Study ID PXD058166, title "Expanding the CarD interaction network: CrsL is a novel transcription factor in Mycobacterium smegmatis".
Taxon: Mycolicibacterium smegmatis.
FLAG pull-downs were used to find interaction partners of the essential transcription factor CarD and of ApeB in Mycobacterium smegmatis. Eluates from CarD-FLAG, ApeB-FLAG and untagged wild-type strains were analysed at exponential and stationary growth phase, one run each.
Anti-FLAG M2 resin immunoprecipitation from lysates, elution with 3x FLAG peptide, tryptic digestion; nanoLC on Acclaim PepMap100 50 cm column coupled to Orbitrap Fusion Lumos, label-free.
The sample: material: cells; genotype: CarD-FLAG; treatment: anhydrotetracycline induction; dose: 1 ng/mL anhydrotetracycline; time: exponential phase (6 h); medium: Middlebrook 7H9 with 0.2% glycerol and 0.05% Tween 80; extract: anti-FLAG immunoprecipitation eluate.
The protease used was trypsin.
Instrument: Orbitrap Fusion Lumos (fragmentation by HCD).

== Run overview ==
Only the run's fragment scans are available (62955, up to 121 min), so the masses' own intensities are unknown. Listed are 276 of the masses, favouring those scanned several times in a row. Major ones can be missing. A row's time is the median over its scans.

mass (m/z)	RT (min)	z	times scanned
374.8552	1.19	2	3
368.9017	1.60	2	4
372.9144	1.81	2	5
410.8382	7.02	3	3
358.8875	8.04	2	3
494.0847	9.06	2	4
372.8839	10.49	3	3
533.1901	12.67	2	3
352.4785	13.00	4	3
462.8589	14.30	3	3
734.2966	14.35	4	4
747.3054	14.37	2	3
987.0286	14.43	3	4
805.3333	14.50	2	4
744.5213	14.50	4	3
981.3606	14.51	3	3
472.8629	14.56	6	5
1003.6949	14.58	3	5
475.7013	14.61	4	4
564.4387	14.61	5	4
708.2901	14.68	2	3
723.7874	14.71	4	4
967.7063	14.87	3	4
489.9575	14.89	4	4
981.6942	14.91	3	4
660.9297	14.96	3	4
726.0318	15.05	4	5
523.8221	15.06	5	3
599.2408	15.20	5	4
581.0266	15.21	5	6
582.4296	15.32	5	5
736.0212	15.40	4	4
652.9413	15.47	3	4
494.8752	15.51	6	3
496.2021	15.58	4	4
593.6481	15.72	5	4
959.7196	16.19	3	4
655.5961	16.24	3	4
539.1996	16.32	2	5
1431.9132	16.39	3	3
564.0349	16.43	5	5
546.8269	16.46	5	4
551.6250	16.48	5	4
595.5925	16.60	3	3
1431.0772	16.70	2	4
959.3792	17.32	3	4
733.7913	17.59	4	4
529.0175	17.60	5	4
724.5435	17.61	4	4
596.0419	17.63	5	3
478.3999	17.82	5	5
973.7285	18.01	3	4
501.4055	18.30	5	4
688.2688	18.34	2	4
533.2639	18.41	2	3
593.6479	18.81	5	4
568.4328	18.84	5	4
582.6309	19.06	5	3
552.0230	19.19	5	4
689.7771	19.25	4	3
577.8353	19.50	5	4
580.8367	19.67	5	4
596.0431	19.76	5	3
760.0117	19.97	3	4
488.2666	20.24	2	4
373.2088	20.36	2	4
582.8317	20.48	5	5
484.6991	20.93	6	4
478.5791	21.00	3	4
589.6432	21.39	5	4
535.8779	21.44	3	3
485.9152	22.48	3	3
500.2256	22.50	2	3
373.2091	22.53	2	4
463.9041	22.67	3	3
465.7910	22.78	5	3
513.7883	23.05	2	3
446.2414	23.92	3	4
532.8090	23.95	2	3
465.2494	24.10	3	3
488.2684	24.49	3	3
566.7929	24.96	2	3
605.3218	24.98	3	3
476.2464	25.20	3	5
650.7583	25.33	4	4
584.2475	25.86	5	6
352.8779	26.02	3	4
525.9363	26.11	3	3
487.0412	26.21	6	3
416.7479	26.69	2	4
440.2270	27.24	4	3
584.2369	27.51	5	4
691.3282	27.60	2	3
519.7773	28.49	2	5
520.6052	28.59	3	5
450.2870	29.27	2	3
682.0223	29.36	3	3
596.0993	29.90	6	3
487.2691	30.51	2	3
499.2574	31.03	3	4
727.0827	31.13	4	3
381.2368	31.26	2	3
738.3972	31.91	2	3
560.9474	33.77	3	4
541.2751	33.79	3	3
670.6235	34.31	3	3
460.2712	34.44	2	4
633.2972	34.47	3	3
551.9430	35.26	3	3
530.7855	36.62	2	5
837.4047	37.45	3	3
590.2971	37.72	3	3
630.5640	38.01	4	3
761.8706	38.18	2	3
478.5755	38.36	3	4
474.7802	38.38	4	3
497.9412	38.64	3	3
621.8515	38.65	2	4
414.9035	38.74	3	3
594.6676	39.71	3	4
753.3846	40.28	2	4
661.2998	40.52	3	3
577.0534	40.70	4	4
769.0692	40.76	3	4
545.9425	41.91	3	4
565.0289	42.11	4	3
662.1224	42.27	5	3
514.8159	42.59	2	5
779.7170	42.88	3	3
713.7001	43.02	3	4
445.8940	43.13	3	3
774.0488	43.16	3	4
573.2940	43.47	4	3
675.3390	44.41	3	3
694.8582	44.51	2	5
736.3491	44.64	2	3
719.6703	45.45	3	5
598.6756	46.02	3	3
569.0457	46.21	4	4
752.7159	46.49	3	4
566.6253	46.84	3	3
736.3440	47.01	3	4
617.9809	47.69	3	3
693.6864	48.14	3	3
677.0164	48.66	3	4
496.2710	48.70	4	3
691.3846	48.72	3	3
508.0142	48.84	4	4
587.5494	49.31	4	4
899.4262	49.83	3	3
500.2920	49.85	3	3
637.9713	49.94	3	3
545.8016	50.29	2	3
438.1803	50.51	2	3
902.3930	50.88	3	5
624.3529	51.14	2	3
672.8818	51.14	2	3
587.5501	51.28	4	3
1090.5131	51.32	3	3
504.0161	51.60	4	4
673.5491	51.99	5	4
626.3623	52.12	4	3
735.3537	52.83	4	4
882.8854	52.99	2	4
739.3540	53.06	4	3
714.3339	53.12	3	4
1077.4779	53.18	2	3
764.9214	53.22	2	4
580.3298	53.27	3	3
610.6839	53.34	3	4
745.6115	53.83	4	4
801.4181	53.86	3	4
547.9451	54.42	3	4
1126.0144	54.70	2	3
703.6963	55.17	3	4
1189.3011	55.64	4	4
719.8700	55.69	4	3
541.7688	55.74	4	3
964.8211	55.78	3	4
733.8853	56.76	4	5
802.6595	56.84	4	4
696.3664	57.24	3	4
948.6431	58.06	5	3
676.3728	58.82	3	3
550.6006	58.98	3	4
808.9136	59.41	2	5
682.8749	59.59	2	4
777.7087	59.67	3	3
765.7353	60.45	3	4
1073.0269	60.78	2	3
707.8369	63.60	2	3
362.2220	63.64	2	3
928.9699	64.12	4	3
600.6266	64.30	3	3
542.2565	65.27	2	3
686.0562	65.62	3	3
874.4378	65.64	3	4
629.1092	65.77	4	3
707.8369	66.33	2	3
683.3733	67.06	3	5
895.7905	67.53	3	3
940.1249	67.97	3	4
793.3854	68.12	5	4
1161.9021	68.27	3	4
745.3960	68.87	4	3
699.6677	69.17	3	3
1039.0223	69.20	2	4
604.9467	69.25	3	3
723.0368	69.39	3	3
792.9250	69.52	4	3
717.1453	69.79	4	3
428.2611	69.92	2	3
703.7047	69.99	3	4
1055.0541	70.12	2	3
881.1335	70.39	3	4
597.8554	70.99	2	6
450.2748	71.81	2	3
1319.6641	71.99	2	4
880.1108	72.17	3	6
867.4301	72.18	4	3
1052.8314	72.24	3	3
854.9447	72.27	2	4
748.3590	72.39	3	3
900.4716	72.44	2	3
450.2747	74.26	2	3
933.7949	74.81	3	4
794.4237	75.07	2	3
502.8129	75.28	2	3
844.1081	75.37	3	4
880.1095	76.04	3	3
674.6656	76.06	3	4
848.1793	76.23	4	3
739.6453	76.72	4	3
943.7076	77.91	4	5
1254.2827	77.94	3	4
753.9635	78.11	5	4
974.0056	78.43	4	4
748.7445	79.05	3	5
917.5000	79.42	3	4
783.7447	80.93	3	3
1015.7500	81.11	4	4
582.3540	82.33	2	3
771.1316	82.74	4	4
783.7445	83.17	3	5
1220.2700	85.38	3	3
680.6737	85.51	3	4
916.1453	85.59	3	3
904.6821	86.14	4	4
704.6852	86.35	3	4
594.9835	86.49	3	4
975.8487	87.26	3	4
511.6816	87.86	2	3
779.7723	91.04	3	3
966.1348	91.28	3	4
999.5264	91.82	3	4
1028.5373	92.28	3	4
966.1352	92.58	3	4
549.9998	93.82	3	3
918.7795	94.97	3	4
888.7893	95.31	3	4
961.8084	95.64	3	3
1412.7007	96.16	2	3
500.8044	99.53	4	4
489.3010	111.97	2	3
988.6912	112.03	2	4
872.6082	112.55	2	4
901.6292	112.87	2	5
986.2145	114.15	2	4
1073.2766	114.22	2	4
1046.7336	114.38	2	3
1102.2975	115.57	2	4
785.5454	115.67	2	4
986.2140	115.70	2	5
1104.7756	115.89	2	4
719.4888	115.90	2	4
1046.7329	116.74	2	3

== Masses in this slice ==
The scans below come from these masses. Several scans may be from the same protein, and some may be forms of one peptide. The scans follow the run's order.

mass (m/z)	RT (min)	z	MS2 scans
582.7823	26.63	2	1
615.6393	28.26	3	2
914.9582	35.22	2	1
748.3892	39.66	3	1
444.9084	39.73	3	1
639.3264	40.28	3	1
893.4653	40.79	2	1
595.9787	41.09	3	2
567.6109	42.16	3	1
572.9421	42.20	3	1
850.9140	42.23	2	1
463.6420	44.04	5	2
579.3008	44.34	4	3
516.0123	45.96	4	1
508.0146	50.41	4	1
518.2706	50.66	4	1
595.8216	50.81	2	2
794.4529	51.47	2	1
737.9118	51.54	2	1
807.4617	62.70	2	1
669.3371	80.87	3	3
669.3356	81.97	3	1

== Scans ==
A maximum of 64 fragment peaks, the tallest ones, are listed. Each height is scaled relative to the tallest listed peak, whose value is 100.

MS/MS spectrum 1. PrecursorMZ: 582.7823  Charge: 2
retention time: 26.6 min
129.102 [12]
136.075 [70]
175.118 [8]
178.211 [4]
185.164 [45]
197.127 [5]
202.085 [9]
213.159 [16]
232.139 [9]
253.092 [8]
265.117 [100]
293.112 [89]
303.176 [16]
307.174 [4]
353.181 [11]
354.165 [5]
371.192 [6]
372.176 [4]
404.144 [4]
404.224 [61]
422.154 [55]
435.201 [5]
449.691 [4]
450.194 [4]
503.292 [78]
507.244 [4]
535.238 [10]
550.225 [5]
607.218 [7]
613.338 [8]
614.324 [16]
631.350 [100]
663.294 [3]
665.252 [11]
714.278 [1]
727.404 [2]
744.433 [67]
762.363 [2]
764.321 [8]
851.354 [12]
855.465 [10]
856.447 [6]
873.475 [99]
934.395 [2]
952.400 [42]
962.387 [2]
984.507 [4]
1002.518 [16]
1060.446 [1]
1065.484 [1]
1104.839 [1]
Top candidate: VITSVDDEMR
Estimated confidence: highly likely
Next best: none close
From: DNA-directed RNA polymerase subunit beta' (rpoC, A0QS66)
Peaks accounted for: y1 (175.118); y3 (435.201); y4 (550.225); y5 (665.252); y6 (764.321); y7 (851.354); y8 (952.400); y9 (1065.484); b2 (213.159); y8-H2O (934.395); a2 (185.164)

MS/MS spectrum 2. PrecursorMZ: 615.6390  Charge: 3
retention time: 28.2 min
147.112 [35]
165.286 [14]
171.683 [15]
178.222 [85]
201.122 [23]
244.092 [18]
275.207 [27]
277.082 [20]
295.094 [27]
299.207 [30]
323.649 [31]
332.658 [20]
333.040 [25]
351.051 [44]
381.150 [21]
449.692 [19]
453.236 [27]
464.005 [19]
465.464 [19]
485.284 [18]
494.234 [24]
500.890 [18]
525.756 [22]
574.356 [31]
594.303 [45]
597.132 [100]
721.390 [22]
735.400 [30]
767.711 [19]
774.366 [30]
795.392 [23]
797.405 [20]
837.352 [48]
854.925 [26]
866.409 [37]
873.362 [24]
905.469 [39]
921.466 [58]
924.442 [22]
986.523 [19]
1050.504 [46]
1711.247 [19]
Top candidate: HNELSTLEAEM(ox)AVEKK
Estimated confidence: almost certain
Next best: none close
From: DNA-directed RNA polymerase subunit beta' (rpoC, A0QS66)
Peaks accounted for: y1 (147.112); y2 (275.207); y5 (574.356); y6 (721.390); y8 (921.466); y9 (1050.504); y9++ (525.756); y14++ (797.405); b3 (381.150); b4 (494.234); b7 (795.392); b8 (924.442); b6-H2O++ (332.658); precursor-CH4SO+++ (594.303)

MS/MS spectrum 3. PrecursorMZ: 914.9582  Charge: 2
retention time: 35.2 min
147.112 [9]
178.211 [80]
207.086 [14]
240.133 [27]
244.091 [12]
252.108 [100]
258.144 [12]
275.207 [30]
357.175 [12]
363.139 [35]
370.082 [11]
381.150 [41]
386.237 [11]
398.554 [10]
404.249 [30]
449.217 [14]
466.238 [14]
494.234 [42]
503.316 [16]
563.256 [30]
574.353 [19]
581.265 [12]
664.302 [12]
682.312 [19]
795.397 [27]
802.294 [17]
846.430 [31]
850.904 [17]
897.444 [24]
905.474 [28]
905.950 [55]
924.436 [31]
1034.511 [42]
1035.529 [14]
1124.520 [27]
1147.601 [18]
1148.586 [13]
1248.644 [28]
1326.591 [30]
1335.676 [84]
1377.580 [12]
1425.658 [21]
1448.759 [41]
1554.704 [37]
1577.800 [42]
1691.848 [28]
Compared with scan 2, the neutral mass is about 15.99 Da lighter. The peaks in common include that scan's b3, b4, b7, b8, y1, y2 and y5. Shifted by that mass: that scan's y8 to 905.474, y9 to 1034.511.
Top candidate: HNELSTLEAEMAVEKK
Estimated confidence: almost certain
Next best: none close
From: DNA-directed RNA polymerase subunit beta' (rpoC, A0QS66)
Peaks accounted for: y1 (147.112); y2 (275.207); y3 (404.249); y4 (503.316); y5 (574.353); y8 (905.474); y9 (1034.511); y10 (1147.601); y11 (1248.644); y12 (1335.676); y13 (1448.759); y14 (1577.800); y15 (1691.848); y15++ (846.430); b2 (252.108); b3 (381.150); b4 (494.234); b5 (581.265); b6 (682.312); b7 (795.397); b8 (924.436); b10 (1124.520); b12 (1326.591); b13 (1425.658); b14 (1554.704); y3-H2O (386.237); b3-H2O (363.139); b5-H2O (563.256); b6-H2O (664.302); a4 (466.238); precursor-H2O++ (905.950); internal EK-H2O (240.133); internal NE (244.091); internal EK (258.144); internal NEL (357.175)

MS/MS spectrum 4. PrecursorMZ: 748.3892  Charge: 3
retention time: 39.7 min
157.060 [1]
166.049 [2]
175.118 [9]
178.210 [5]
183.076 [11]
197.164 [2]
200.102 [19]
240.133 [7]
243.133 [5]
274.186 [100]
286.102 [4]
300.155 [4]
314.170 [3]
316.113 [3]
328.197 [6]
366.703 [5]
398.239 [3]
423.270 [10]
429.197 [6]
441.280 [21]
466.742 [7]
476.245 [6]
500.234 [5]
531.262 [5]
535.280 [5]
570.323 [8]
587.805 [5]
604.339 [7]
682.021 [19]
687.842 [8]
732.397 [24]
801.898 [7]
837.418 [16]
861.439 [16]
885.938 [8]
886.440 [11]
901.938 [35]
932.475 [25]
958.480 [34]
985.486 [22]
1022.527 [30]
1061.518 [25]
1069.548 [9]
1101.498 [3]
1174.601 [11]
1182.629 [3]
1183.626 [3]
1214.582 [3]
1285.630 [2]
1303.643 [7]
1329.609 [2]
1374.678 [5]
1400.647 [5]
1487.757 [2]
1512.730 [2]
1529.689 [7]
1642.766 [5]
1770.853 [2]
Top candidate: AQKLEADLAELEAEGAKSDVR
Estimated confidence: almost certain
Next best: none close
From: DNA-directed RNA polymerase subunit beta' (rpoC, A0QS66)
Peaks accounted for: y1 (175.118); y2 (274.186); y4 (476.245); y5 (604.339); y7 (732.397); y7++ (366.703); y8 (861.439); y9 (932.475); y9++ (466.742); y10 (1061.518); y10++ (531.262); y11 (1174.601); y11++ (587.805); y12 (1303.643); y13 (1374.678); y13++ (687.842); y14 (1487.757); y15++ (801.898); y16++ (837.418); y17++ (901.938); y18++ (958.480); y19++ (1022.527); y19+++ (682.021); b2 (200.102); b3 (328.197); b4 (441.280); b5 (570.323); b10 (1069.548); b10++ (535.280); b11 (1182.629); b19++ (985.486); y12-H2O (1285.630); b2-NH3 (183.076); b4-H2O (423.270); internal LE (243.133); internal ADL (300.155); internal LEA (314.170); internal EAD (316.113); internal LEAD (429.197); b11 13C (1183.626)

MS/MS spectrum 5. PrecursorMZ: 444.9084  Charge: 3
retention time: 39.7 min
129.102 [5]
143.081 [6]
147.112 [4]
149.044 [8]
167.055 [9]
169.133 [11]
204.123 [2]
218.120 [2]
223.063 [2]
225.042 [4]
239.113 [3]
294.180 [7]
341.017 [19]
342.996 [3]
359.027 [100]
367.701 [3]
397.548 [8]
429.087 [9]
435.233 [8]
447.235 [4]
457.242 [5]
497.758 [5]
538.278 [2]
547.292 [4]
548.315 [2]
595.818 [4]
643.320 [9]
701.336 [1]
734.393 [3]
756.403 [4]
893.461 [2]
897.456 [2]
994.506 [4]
Top candidate: AAPVTHIWYFK
Estimated confidence: almost certain
Next best: none close
From: DNA-directed RNA polymerase subunit beta' (rpoC, A0QS66)
Peaks accounted for: y1 (147.112); y2 (294.180); y3 (457.242); y4 (643.320); y5 (756.403); y6 (893.461); y6++ (447.235); y7 (994.506); y7++ (497.758); y8++ (547.292); y9++ (595.818); y9+++ (397.548); b2 (143.081); y1-H2O (129.102); internal PVTH (435.233); internal THIW (538.278); internal PVTHI (548.315); internal PVTHIW (734.393)

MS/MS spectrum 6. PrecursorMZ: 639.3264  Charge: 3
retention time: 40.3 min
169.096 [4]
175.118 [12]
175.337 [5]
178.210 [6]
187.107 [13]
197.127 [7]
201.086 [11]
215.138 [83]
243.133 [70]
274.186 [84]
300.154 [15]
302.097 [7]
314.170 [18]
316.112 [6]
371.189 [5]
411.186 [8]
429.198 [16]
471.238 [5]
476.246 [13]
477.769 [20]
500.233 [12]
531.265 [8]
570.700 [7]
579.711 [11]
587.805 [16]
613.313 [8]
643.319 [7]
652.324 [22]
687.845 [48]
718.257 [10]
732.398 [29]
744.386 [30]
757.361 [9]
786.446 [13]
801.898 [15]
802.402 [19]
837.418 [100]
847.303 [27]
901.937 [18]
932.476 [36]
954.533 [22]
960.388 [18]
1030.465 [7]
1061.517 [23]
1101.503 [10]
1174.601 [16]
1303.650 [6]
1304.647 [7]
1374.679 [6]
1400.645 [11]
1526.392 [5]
Relative to scan 4, the neutral mass is about 327.19 Da lighter. The peaks in common include that scan's y11, y11++, y12, y13, y13++, y15++, y16++ and y17++. Shifted by that mass: that scan's b5 to 243.133 (b2 here).
Top candidate: LEADLAELEAEGAKSDVR
Estimated confidence: almost certain
Next best: none close
From: DNA-directed RNA polymerase subunit beta' (rpoC, A0QS66)
Peaks accounted for: y1 (175.118); y2 (274.186); y4 (476.246); y7 (732.398); y9 (932.476); y10 (1061.517); y10++ (531.265); y11 (1174.601); y11++ (587.805); y12 (1303.650); y12++ (652.324); y13 (1374.679); y13++ (687.845); y14++ (744.386); y15++ (801.898); y16++ (837.418); y17++ (901.937); b2 (243.133); b3 (314.170); b4 (429.198); b6 (613.313); y12-H2O++ (643.319); b4-H2O (411.186); a2 (215.138); internal EA (201.086); internal ADL (300.154); internal EAD (316.112); internal ADLA (371.189); y15++ 13C (802.402); y12 13C (1304.647)

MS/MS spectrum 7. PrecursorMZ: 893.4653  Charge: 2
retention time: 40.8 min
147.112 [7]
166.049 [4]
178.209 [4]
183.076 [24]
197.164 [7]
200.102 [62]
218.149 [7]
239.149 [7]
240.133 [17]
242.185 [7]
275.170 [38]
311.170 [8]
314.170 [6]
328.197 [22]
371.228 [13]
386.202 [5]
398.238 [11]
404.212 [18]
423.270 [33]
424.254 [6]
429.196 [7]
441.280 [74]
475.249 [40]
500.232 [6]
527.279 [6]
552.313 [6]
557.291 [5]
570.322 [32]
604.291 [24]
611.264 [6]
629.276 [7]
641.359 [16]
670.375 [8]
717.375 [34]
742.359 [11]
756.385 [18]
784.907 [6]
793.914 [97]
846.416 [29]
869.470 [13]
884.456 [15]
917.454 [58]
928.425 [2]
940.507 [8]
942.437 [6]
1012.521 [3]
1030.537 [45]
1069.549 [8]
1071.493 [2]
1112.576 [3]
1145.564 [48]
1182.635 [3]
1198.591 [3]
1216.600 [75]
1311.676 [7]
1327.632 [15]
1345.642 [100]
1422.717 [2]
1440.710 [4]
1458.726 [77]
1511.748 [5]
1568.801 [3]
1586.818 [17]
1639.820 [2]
Against scan 4, this peptide measures about 457.23 Da lighter. The peaks in common include that scan's b2, b3, b4, b5, b10 and b11. Shifted by that mass: scan 4's y5 to 147.112 (y1 here), y7 to 275.170 (y3 here), y8 to 404.212 (y4 here), y9 to 475.249 (y5 here), y10 to 604.291 (y6 here).
Top candidate: AQKLEADLAELEAEGAK
Estimated confidence: almost certain
Next best: none close
From: DNA-directed RNA polymerase subunit beta' (rpoC, A0QS66)
Peaks accounted for: y1 (147.112); y2 (218.149); y3 (275.170); y4 (404.212); y5 (475.249); y6 (604.291); y7 (717.375); y8 (846.416); y9 (917.454); y10 (1030.537); y11 (1145.564); y12 (1216.600); y13 (1345.642); y14 (1458.726); y15 (1586.818); y15++ (793.914); b2 (200.102); b3 (328.197); b4 (441.280); b5 (570.322); b6 (641.359); b7 (756.385); b8 (869.470); b9 (940.507); b10 (1069.549); b11 (1182.635); b12 (1311.676); b14 (1511.748); b16 (1639.820); y4-H2O (386.202); y10-H2O (1012.521); y12-H2O (1198.591); y13-H2O (1327.632); y14-H2O (1440.710); b2-NH3 (183.076); b3-NH3 (311.170); b4-H2O (423.270); b4-NH3 (424.254); b5-H2O (552.313); precursor-H2O++ (884.456); internal KL (242.185); internal LEA (314.170); internal KLE (371.228); internal LEAD (429.196)

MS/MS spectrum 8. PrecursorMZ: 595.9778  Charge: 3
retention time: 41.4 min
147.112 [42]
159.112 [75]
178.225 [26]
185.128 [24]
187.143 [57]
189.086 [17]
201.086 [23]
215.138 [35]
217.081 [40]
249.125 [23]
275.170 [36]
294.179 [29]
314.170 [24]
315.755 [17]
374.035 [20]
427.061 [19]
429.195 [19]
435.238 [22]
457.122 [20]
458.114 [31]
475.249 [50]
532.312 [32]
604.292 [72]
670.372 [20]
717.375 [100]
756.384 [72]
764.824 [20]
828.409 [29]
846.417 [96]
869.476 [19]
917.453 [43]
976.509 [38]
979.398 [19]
The same neutral mass as scan 7, at another charge. Recurring here: scan 7's b8, y1, y3, y5, y6, y7, y8 and y9.
Top candidate: AQKLEADLAELEAEGAK
Estimated confidence: almost certain
Next best: none close
From: DNA-directed RNA polymerase subunit beta' (rpoC, A0QS66)
Peaks accounted for: y1 (147.112); y3 (275.170); y5 (475.249); y6 (604.292); y7 (717.375); y8 (846.417); y9 (917.453); b7 (756.384); b8 (869.476); b8++ (435.238); y8-H2O (828.409); internal LA (185.128); internal EA (201.086); internal LEA (314.170); internal LEAD (429.195)

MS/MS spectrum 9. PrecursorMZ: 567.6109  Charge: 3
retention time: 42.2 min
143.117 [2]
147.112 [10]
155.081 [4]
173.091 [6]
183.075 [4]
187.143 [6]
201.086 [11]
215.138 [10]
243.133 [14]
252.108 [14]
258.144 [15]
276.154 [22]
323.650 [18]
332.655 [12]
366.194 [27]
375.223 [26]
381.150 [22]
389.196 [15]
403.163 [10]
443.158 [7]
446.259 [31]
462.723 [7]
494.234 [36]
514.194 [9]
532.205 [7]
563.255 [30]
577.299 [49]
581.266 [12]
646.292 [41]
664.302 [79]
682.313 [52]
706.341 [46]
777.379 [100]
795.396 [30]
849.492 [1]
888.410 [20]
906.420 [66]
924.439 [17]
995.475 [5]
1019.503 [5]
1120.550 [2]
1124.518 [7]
Relative to scan 3, this peptide measures about 128.09 Da lighter. The peaks in common include scan 3's b3, b4, b5, b6, b7, b8, b10 and y1. Shifted by that mass: that scan's y3 to 276.154 (y2 here), y4 to 375.223 (y3 here), y5 to 446.259 (y4 here), y8 to 777.379 (y7 here), y9 to 906.420 (y8 here).
Top candidate: HNELSTLEAEMAVEK
Estimated confidence: almost certain
Next best: none close
From: DNA-directed RNA polymerase subunit beta' (rpoC, A0QS66)
Peaks accounted for: y1 (147.112); y2 (276.154); y3 (375.223); y4 (446.259); y5 (577.299); y6 (706.341); y7 (777.379); y7++ (389.196); y8 (906.420); y9 (1019.503); y10 (1120.550); b2 (252.108); b3 (381.150); b4 (494.234); b5 (581.266); b6 (682.313); b7 (795.396); b8 (924.439); b8++ (462.723); b9 (995.475); b10 (1124.518); y2-H2O (258.144); y8-H2O (888.410); b5-H2O (563.255); b6-H2O (664.302); b6-H2O++ (332.655); internal EA-CO (173.091); internal EA-H2O (183.075); internal TL-CO (187.143); internal EA (201.086); internal TL (215.138); internal EL (243.133); internal AEMA (403.163)

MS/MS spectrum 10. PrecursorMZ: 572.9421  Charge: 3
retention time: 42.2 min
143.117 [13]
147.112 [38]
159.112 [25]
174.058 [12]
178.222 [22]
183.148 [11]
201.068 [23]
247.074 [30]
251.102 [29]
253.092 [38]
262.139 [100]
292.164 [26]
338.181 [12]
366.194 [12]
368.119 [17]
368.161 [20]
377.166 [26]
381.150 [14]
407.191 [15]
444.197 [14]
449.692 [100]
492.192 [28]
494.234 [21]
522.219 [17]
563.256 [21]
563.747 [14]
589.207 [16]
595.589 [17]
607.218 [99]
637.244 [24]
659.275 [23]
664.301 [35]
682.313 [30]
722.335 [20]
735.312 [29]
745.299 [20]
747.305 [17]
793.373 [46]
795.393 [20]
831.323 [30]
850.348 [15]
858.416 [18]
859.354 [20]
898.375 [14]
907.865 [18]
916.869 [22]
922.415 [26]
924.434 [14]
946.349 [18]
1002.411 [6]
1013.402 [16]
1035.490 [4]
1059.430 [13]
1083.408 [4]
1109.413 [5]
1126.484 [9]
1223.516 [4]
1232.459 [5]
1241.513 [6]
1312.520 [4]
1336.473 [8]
Relative to scan 9, the neutral mass is about 15.99 Da heavier. The peaks in common include scan 9's b3, b4, b6, b7, b8 and y1. Shifted by that mass: that scan's y6 to 722.335, y7 to 793.373, y8 to 922.415, y9 to 1035.490.
Top candidate: HNELSTLEAEM(ox)AVEK
Estimated confidence: almost certain
Next best: none close
From: DNA-directed RNA polymerase subunit beta' (rpoC, A0QS66)
Peaks accounted for: y1 (147.112); y6 (722.335); y7 (793.373); y8 (922.415); y9 (1035.490); b3 (381.150); b4 (494.234); b6 (682.313); b7 (795.393); b8 (924.434); y8-CH4SO (858.416); b5-H2O (563.256); b6-H2O (664.301)

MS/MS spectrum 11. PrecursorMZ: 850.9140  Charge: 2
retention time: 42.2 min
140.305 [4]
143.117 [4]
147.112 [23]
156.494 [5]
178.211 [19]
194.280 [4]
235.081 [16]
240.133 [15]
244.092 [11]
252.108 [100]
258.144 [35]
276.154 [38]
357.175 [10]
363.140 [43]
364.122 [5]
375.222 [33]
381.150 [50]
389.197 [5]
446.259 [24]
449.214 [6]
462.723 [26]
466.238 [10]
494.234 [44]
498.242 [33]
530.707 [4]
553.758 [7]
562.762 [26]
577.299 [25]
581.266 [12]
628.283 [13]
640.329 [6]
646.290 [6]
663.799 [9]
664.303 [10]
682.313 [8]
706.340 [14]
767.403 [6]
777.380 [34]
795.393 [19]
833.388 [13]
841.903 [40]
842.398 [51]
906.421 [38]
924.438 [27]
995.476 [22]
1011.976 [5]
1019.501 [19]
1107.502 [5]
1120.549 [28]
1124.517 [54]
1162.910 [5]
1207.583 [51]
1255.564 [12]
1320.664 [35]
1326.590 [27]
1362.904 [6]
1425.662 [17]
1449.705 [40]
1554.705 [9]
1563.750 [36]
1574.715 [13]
The same neutral mass as scan 9, at another charge and at about the same time. Shared peaks include that scan's y3, y4, y5, y6, y7, y8, y9 and y10.
Top candidate: HNELSTLEAEMAVEK
Estimated confidence: almost certain
Next best: none close
From: DNA-directed RNA polymerase subunit beta' (rpoC, A0QS66)
Peaks accounted for: y1 (147.112); y2 (276.154); y3 (375.222); y4 (446.259); y5 (577.299); y6 (706.340); y7 (777.380); y8 (906.421); y9 (1019.501); y10 (1120.549); y11 (1207.583); y12 (1320.664); y13 (1449.705); y14 (1563.750); b2 (252.108); b3 (381.150); b4 (494.234); b5 (581.266); b6 (682.313); b7 (795.393); b8 (924.438); b8++ (462.723); b9 (995.476); b9++ (498.242); b10 (1124.517); b10++ (562.762); b11 (1255.564); b11++ (628.283); b12 (1326.590); b12++ (663.799); b13 (1425.662); b14 (1554.705); y2-H2O (258.144); b2-NH3 (235.081); b3-H2O (363.140); b3-NH3 (364.122); b6-H2O (664.303); b10-H2O++ (553.758); a4 (466.238); a7 (767.403); precursor-H2O++ (841.903); precursor-NH3++ (842.398); internal NE (244.092); internal NEL (357.175)

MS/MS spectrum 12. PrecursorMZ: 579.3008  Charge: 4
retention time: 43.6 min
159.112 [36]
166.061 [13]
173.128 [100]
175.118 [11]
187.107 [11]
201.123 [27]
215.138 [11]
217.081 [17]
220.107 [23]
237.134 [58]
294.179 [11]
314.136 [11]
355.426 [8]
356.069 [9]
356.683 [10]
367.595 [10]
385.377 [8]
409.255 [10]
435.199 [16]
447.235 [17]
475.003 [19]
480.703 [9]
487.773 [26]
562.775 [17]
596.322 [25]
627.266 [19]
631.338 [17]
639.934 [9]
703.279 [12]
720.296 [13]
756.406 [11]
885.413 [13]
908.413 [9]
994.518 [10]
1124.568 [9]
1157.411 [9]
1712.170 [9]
Against scan 5, the neutral mass is about 981.47 Da heavier. Recurring here: that scan's y2, y5, y6++ and y7.
Top candidate: ERM(ox)GHIELAAPVTHIWYFK
Estimated confidence: highly likely
Next best: none close
From: DNA-directed RNA polymerase subunit beta' (rpoC, A0QS66)
Peaks accounted for: y2 (294.179); y5 (756.406); y6++ (447.235); y7 (994.518); y10++ (631.338); b5 (627.266); b5++ (314.136); b7++ (435.199); b10++ (562.775)

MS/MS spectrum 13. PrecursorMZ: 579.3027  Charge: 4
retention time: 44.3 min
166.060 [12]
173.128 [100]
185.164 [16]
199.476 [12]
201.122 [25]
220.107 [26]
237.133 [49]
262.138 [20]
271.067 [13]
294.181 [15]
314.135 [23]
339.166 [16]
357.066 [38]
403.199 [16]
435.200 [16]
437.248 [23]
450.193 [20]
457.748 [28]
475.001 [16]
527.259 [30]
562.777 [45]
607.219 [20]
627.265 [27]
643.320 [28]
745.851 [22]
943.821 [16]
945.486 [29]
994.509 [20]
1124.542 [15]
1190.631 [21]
Same precursor as scan 12. Shared peaks include that scan's b5, b5++, b7++, b10++, y2 and y7.
Top candidate: ERM(ox)GHIELAAPVTHIWYFK
Estimated confidence: highly likely
Next best: none close
From: DNA-directed RNA polymerase subunit beta' (rpoC, A0QS66)
Peaks accounted for: y2 (294.181); y4 (643.320); y7 (994.509); y9 (1190.631); b5 (627.265); b5++ (314.135); b7++ (435.200); b9++ (527.259); b10 (1124.542); b10++ (562.777)

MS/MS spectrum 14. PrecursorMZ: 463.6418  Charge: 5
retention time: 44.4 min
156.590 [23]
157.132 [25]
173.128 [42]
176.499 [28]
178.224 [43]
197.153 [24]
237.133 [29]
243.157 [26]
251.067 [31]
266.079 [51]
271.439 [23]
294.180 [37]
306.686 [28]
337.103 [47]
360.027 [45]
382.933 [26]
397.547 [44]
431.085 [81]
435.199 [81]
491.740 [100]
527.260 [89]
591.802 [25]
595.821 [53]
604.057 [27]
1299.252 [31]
The same neutral mass as scan 13, in a different charge state and at about the same time. Shared peaks include scan 13's b7++, b9++ and y2.
Top candidate: ERM(ox)GHIELAAPVTHIWYFK
Estimated confidence: highly likely
Next best: none close
From: DNA-directed RNA polymerase subunit beta' (rpoC, A0QS66)
Peaks accounted for: y2 (294.180); y9++ (595.821); y9+++ (397.547); b7++ (435.199); b8++ (491.740); b9++ (527.260)

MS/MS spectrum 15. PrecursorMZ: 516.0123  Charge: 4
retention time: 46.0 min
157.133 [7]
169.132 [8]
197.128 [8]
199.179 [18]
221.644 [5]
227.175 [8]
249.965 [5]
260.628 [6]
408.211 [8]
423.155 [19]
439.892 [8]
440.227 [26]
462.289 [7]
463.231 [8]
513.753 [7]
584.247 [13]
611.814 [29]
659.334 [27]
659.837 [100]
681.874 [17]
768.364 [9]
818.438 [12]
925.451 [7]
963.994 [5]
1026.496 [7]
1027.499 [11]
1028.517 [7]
Top candidate: M(ox)GHIELAAPVTHIW(diox)YFK
Estimated confidence: less likely
Next best: none close
From: DNA-directed RNA polymerase subunit beta' (rpoC, A0QS66), if the peptide is right
Peaks accounted for: y6 (925.451); y6++ (463.231); y7 (1026.496); y7++ (513.753); y9++ (611.814); y9+++ (408.211); b5 (584.247); b7 (768.364)

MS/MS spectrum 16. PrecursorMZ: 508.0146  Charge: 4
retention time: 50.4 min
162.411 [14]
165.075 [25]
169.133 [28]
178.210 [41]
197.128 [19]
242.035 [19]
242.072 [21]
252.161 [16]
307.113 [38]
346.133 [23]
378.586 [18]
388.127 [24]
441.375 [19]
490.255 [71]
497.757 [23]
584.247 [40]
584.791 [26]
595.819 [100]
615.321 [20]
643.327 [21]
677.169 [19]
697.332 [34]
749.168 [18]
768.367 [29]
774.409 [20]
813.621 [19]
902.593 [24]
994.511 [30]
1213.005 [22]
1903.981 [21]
Compared with scan 5, this peptide measures about 696.33 Da heavier. Shared peaks include that scan's y4, y7, y7++ and y9++.
Top candidate: M(ox)GHIELAAPVTHIWYFK
Estimated confidence: highly likely
Next best: none close
From: DNA-directed RNA polymerase subunit beta' (rpoC, A0QS66)
Peaks accounted for: y4 (643.327); y7 (994.511); y7++ (497.757); y9++ (595.819); b5 (584.247); b6 (697.332); b7 (768.367)

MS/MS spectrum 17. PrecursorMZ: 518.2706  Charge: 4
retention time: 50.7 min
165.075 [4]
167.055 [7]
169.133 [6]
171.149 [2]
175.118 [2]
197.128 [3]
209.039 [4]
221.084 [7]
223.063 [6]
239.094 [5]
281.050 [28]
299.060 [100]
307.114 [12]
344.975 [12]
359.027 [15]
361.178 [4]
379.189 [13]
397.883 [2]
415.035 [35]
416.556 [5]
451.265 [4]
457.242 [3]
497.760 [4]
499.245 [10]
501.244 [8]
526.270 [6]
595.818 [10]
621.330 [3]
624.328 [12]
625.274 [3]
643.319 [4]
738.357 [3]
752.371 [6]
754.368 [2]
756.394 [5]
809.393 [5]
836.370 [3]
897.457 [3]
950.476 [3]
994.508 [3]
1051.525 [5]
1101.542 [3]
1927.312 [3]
Top candidate: (cam)-MGHIELAAPVTHIWYFK
Estimated confidence: less likely
Next best: MGH(cam)IELAAPVTHIWYFK [less likely]
The doubt is over which residue is modified.
From: DNA-directed RNA polymerase subunit beta' (rpoC, A0QS66), if the peptide is right
Peaks accounted for, assuming the first: y3 (457.242); y4 (643.319); y7 (994.508); y7++ (497.760); y9++ (595.818); b5 (625.274); b6 (738.357); b7 (809.393)

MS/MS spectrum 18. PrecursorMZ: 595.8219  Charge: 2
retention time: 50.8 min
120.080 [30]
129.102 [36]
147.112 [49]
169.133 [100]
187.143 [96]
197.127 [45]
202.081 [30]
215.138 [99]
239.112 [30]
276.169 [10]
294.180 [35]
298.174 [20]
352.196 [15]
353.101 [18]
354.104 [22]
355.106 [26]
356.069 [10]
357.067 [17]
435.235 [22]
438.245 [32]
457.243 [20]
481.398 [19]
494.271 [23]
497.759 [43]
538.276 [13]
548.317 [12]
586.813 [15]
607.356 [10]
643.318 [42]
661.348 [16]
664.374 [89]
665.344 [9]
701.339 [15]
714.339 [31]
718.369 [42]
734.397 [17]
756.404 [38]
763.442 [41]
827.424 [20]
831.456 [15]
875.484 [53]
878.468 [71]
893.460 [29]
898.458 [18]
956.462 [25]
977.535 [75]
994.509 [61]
Relative to scan 5, this peptide measures about 142.07 Da lighter. The peaks in common include that scan's y1, y2, y3, y4, y5, y6, y7 and y7++.
Top candidate: PVTHIWYFK
Estimated confidence: almost certain
Next best: none close
From: DNA-directed RNA polymerase subunit beta' (rpoC, A0QS66)
Peaks accounted for: y1 (147.112); y2 (294.180); y3 (457.243); y4 (643.318); y5 (756.404); y6 (893.460); y7 (994.509); y7++ (497.759); b2 (197.127); b3 (298.174); b4 (435.235); b5 (548.317); b6 (734.397); y1-H2O (129.102); y2-H2O (276.169); a2 (169.133); precursor-H2O++ (586.813); internal THI (352.196); internal THIW (538.276); imm. F (120.080)

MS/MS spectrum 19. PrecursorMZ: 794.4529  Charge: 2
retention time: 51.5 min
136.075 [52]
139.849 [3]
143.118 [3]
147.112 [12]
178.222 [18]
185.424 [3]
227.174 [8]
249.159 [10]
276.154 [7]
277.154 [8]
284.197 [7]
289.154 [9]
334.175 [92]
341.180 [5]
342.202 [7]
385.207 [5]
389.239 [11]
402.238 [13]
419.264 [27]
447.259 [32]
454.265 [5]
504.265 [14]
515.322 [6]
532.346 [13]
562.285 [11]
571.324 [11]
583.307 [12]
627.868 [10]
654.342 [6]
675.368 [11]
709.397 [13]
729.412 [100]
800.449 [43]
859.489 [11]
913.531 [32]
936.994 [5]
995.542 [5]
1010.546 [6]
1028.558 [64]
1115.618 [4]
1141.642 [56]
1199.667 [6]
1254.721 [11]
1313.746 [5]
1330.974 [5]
Top candidate: LGYLLDLAPKDLEK
Estimated confidence: almost certain
Next best: none close
From: DNA-directed RNA polymerase subunit beta' (rpoC, A0QS66)
Peaks accounted for: y1 (147.112); y2 (276.154); y3 (389.239); y4 (504.265); y6 (729.412); y7 (800.449); y8 (913.531); y9 (1028.558); y10 (1141.642); y10++ (571.324); y11 (1254.721); y11++ (627.868); y12++ (709.397); b3 (334.175); b4 (447.259); b6 (675.368); b8 (859.489); b11 (1199.667); y9-H2O (1010.546); a2 (143.118); a4 (419.264); internal LL (227.174); internal YL-CO (249.159); internal YL (277.154); internal PKD (341.180); internal LLD (342.202); internal PKDL (454.265); internal PKDLE (583.307); imm. Y (136.075)

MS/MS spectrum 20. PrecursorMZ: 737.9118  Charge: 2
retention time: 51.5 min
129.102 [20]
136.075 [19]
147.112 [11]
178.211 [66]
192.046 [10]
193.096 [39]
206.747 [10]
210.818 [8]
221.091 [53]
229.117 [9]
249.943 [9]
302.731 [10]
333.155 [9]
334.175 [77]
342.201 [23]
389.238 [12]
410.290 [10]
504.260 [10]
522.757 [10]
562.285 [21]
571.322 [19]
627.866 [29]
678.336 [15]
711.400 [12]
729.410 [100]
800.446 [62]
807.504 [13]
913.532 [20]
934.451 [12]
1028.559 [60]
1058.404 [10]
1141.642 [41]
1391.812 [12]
Compared with scan 19, this peptide measures about 113.08 Da lighter. Recurring here: scan 19's y4, y6, y7, y8, y9, y10, y10++ and y11++. Moved by the same mass: that scan's b3 to 221.091 (b2 here), b4 to 334.175 (b3 here), b6 to 562.285 (b5 here).
Top candidate: GYLLDLAPKDLEK
Estimated confidence: almost certain
Next best: none close
From: DNA-directed RNA polymerase subunit beta' (rpoC, A0QS66)
Peaks accounted for: y1 (147.112); y3 (389.238); y4 (504.260); y6 (729.410); y7 (800.446); y8 (913.532); y9 (1028.559); y10 (1141.642); y10++ (571.322); y11++ (627.866); b2 (221.091); b3 (334.175); b5 (562.285); y1-H2O (129.102); y6-H2O (711.400); a2 (193.096); internal LD (229.117); internal LLD (342.201); imm. Y (136.075)

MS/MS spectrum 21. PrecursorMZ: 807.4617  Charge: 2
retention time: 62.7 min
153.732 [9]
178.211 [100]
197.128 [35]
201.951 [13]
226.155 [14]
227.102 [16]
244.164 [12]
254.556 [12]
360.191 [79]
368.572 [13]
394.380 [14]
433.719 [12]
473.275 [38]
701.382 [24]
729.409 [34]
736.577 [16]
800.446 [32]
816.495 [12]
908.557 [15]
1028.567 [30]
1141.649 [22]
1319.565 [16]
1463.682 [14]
Compared with scan 19, this peptide measures about 26.02 Da heavier. Shared peaks include scan 19's y6, y7, y9 and y10. Shifted by that mass: that scan's b3 to 360.191, b4 to 473.275, b6 to 701.382.
Top candidate: (+26)-LGYLLDLAPKDLEK
Estimated confidence: highly likely
Next best: none close
From: DNA-directed RNA polymerase subunit beta' (rpoC, A0QS66)
Peaks accounted for: y6 (729.409); y7 (800.446); y9 (1028.567); y10 (1141.649); b2 (197.128); b3 (360.191); b4 (473.275); b6 (701.382); internal PK (226.155)

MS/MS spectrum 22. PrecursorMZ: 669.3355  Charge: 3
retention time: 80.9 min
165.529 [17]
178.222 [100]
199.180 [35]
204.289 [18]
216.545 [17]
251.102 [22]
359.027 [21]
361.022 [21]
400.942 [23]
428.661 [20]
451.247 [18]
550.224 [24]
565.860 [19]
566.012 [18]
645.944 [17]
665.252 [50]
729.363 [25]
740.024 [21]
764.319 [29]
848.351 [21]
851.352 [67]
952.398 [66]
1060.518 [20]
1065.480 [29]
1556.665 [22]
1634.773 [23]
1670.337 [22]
Against scan 1, the neutral mass is about 841.43 Da heavier. Shared peaks include scan 1's y4, y5, y6, y7, y8 and y9.
Top candidate: IIYFAAYVITSVDDEMR
Estimated confidence: highly likely
Next best: none close
From: DNA-directed RNA polymerase subunit beta' (rpoC, A0QS66)
Peaks accounted for: y4 (550.224); y5 (665.252); y6 (764.319); y7 (851.352); y8 (952.398); y9 (1065.480); a2 (199.180)

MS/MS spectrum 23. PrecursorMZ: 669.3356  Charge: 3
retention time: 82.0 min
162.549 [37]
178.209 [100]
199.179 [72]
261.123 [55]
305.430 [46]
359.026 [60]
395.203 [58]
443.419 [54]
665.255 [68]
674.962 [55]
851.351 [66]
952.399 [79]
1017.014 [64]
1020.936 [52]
The same precursor as scan 22. Recurring here: that scan's y5, y7 and y8.
Top candidate: IIYFAAYVITSVDDEMR
Estimated confidence: about even
Next best: none close
From: DNA-directed RNA polymerase subunit beta' (rpoC, A0QS66), if the peptide is right
Peaks accounted for: y5 (665.255); y7 (851.351); y8 (952.399); a2 (199.179)

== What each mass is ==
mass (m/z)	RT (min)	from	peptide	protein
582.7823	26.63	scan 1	VITSVDDEMR	rpoC
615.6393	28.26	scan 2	HNELSTLEAEM(ox)AVEKK	rpoC
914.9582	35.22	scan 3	HNELSTLEAEMAVEKK	rpoC
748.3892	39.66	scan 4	AQKLEADLAELEAEGAKSDVR	rpoC
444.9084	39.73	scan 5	AAPVTHIWYFK	rpoC
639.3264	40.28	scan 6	LEADLAELEAEGAKSDVR	rpoC
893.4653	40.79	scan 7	AQKLEADLAELEAEGAK	rpoC
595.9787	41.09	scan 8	AQKLEADLAELEAEGAK	rpoC
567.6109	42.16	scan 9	HNELSTLEAEMAVEK	rpoC
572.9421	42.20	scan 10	HNELSTLEAEM(ox)AVEK	rpoC
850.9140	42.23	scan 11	HNELSTLEAEMAVEK	rpoC
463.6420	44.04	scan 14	ERM(ox)GHIELAAPVTHIWYFK	rpoC
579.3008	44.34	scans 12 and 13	ERM(ox)GHIELAAPVTHIWYFK	rpoC
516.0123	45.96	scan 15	M(ox)GHIELAAPVTHIW(diox)YFK (only a guess)	rpoC, if the peptide is right
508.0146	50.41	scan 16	M(ox)GHIELAAPVTHIWYFK	rpoC
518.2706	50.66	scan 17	(cam)-MGHIELAAPVTHIWYFK (only a guess)	rpoC, if the peptide is right
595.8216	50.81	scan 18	PVTHIWYFK	rpoC
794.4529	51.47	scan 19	LGYLLDLAPKDLEK	rpoC
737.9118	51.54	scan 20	GYLLDLAPKDLEK	rpoC
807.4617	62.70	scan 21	(+26)-LGYLLDLAPKDLEK	rpoC
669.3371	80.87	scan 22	IIYFAAYVITSVDDEMR	rpoC
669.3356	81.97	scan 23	IIYFAAYVITSVDDEMR (uncertain)	rpoC, if the peptide is right

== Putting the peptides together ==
- Scans 1, 2, 3, 4, 5, 6, 7, 8, 9, 10, 11, 12, 13, 14, 16, 18, 19, 20, 21 and 22: 13 peptides of DNA-directed RNA polymerase subunit beta' (rpoC, A0QS66). These scans cover residues 90-108, 114-160 and 174-194 of its 1317 residues. Scans 15, 17 and 23 may belong here too.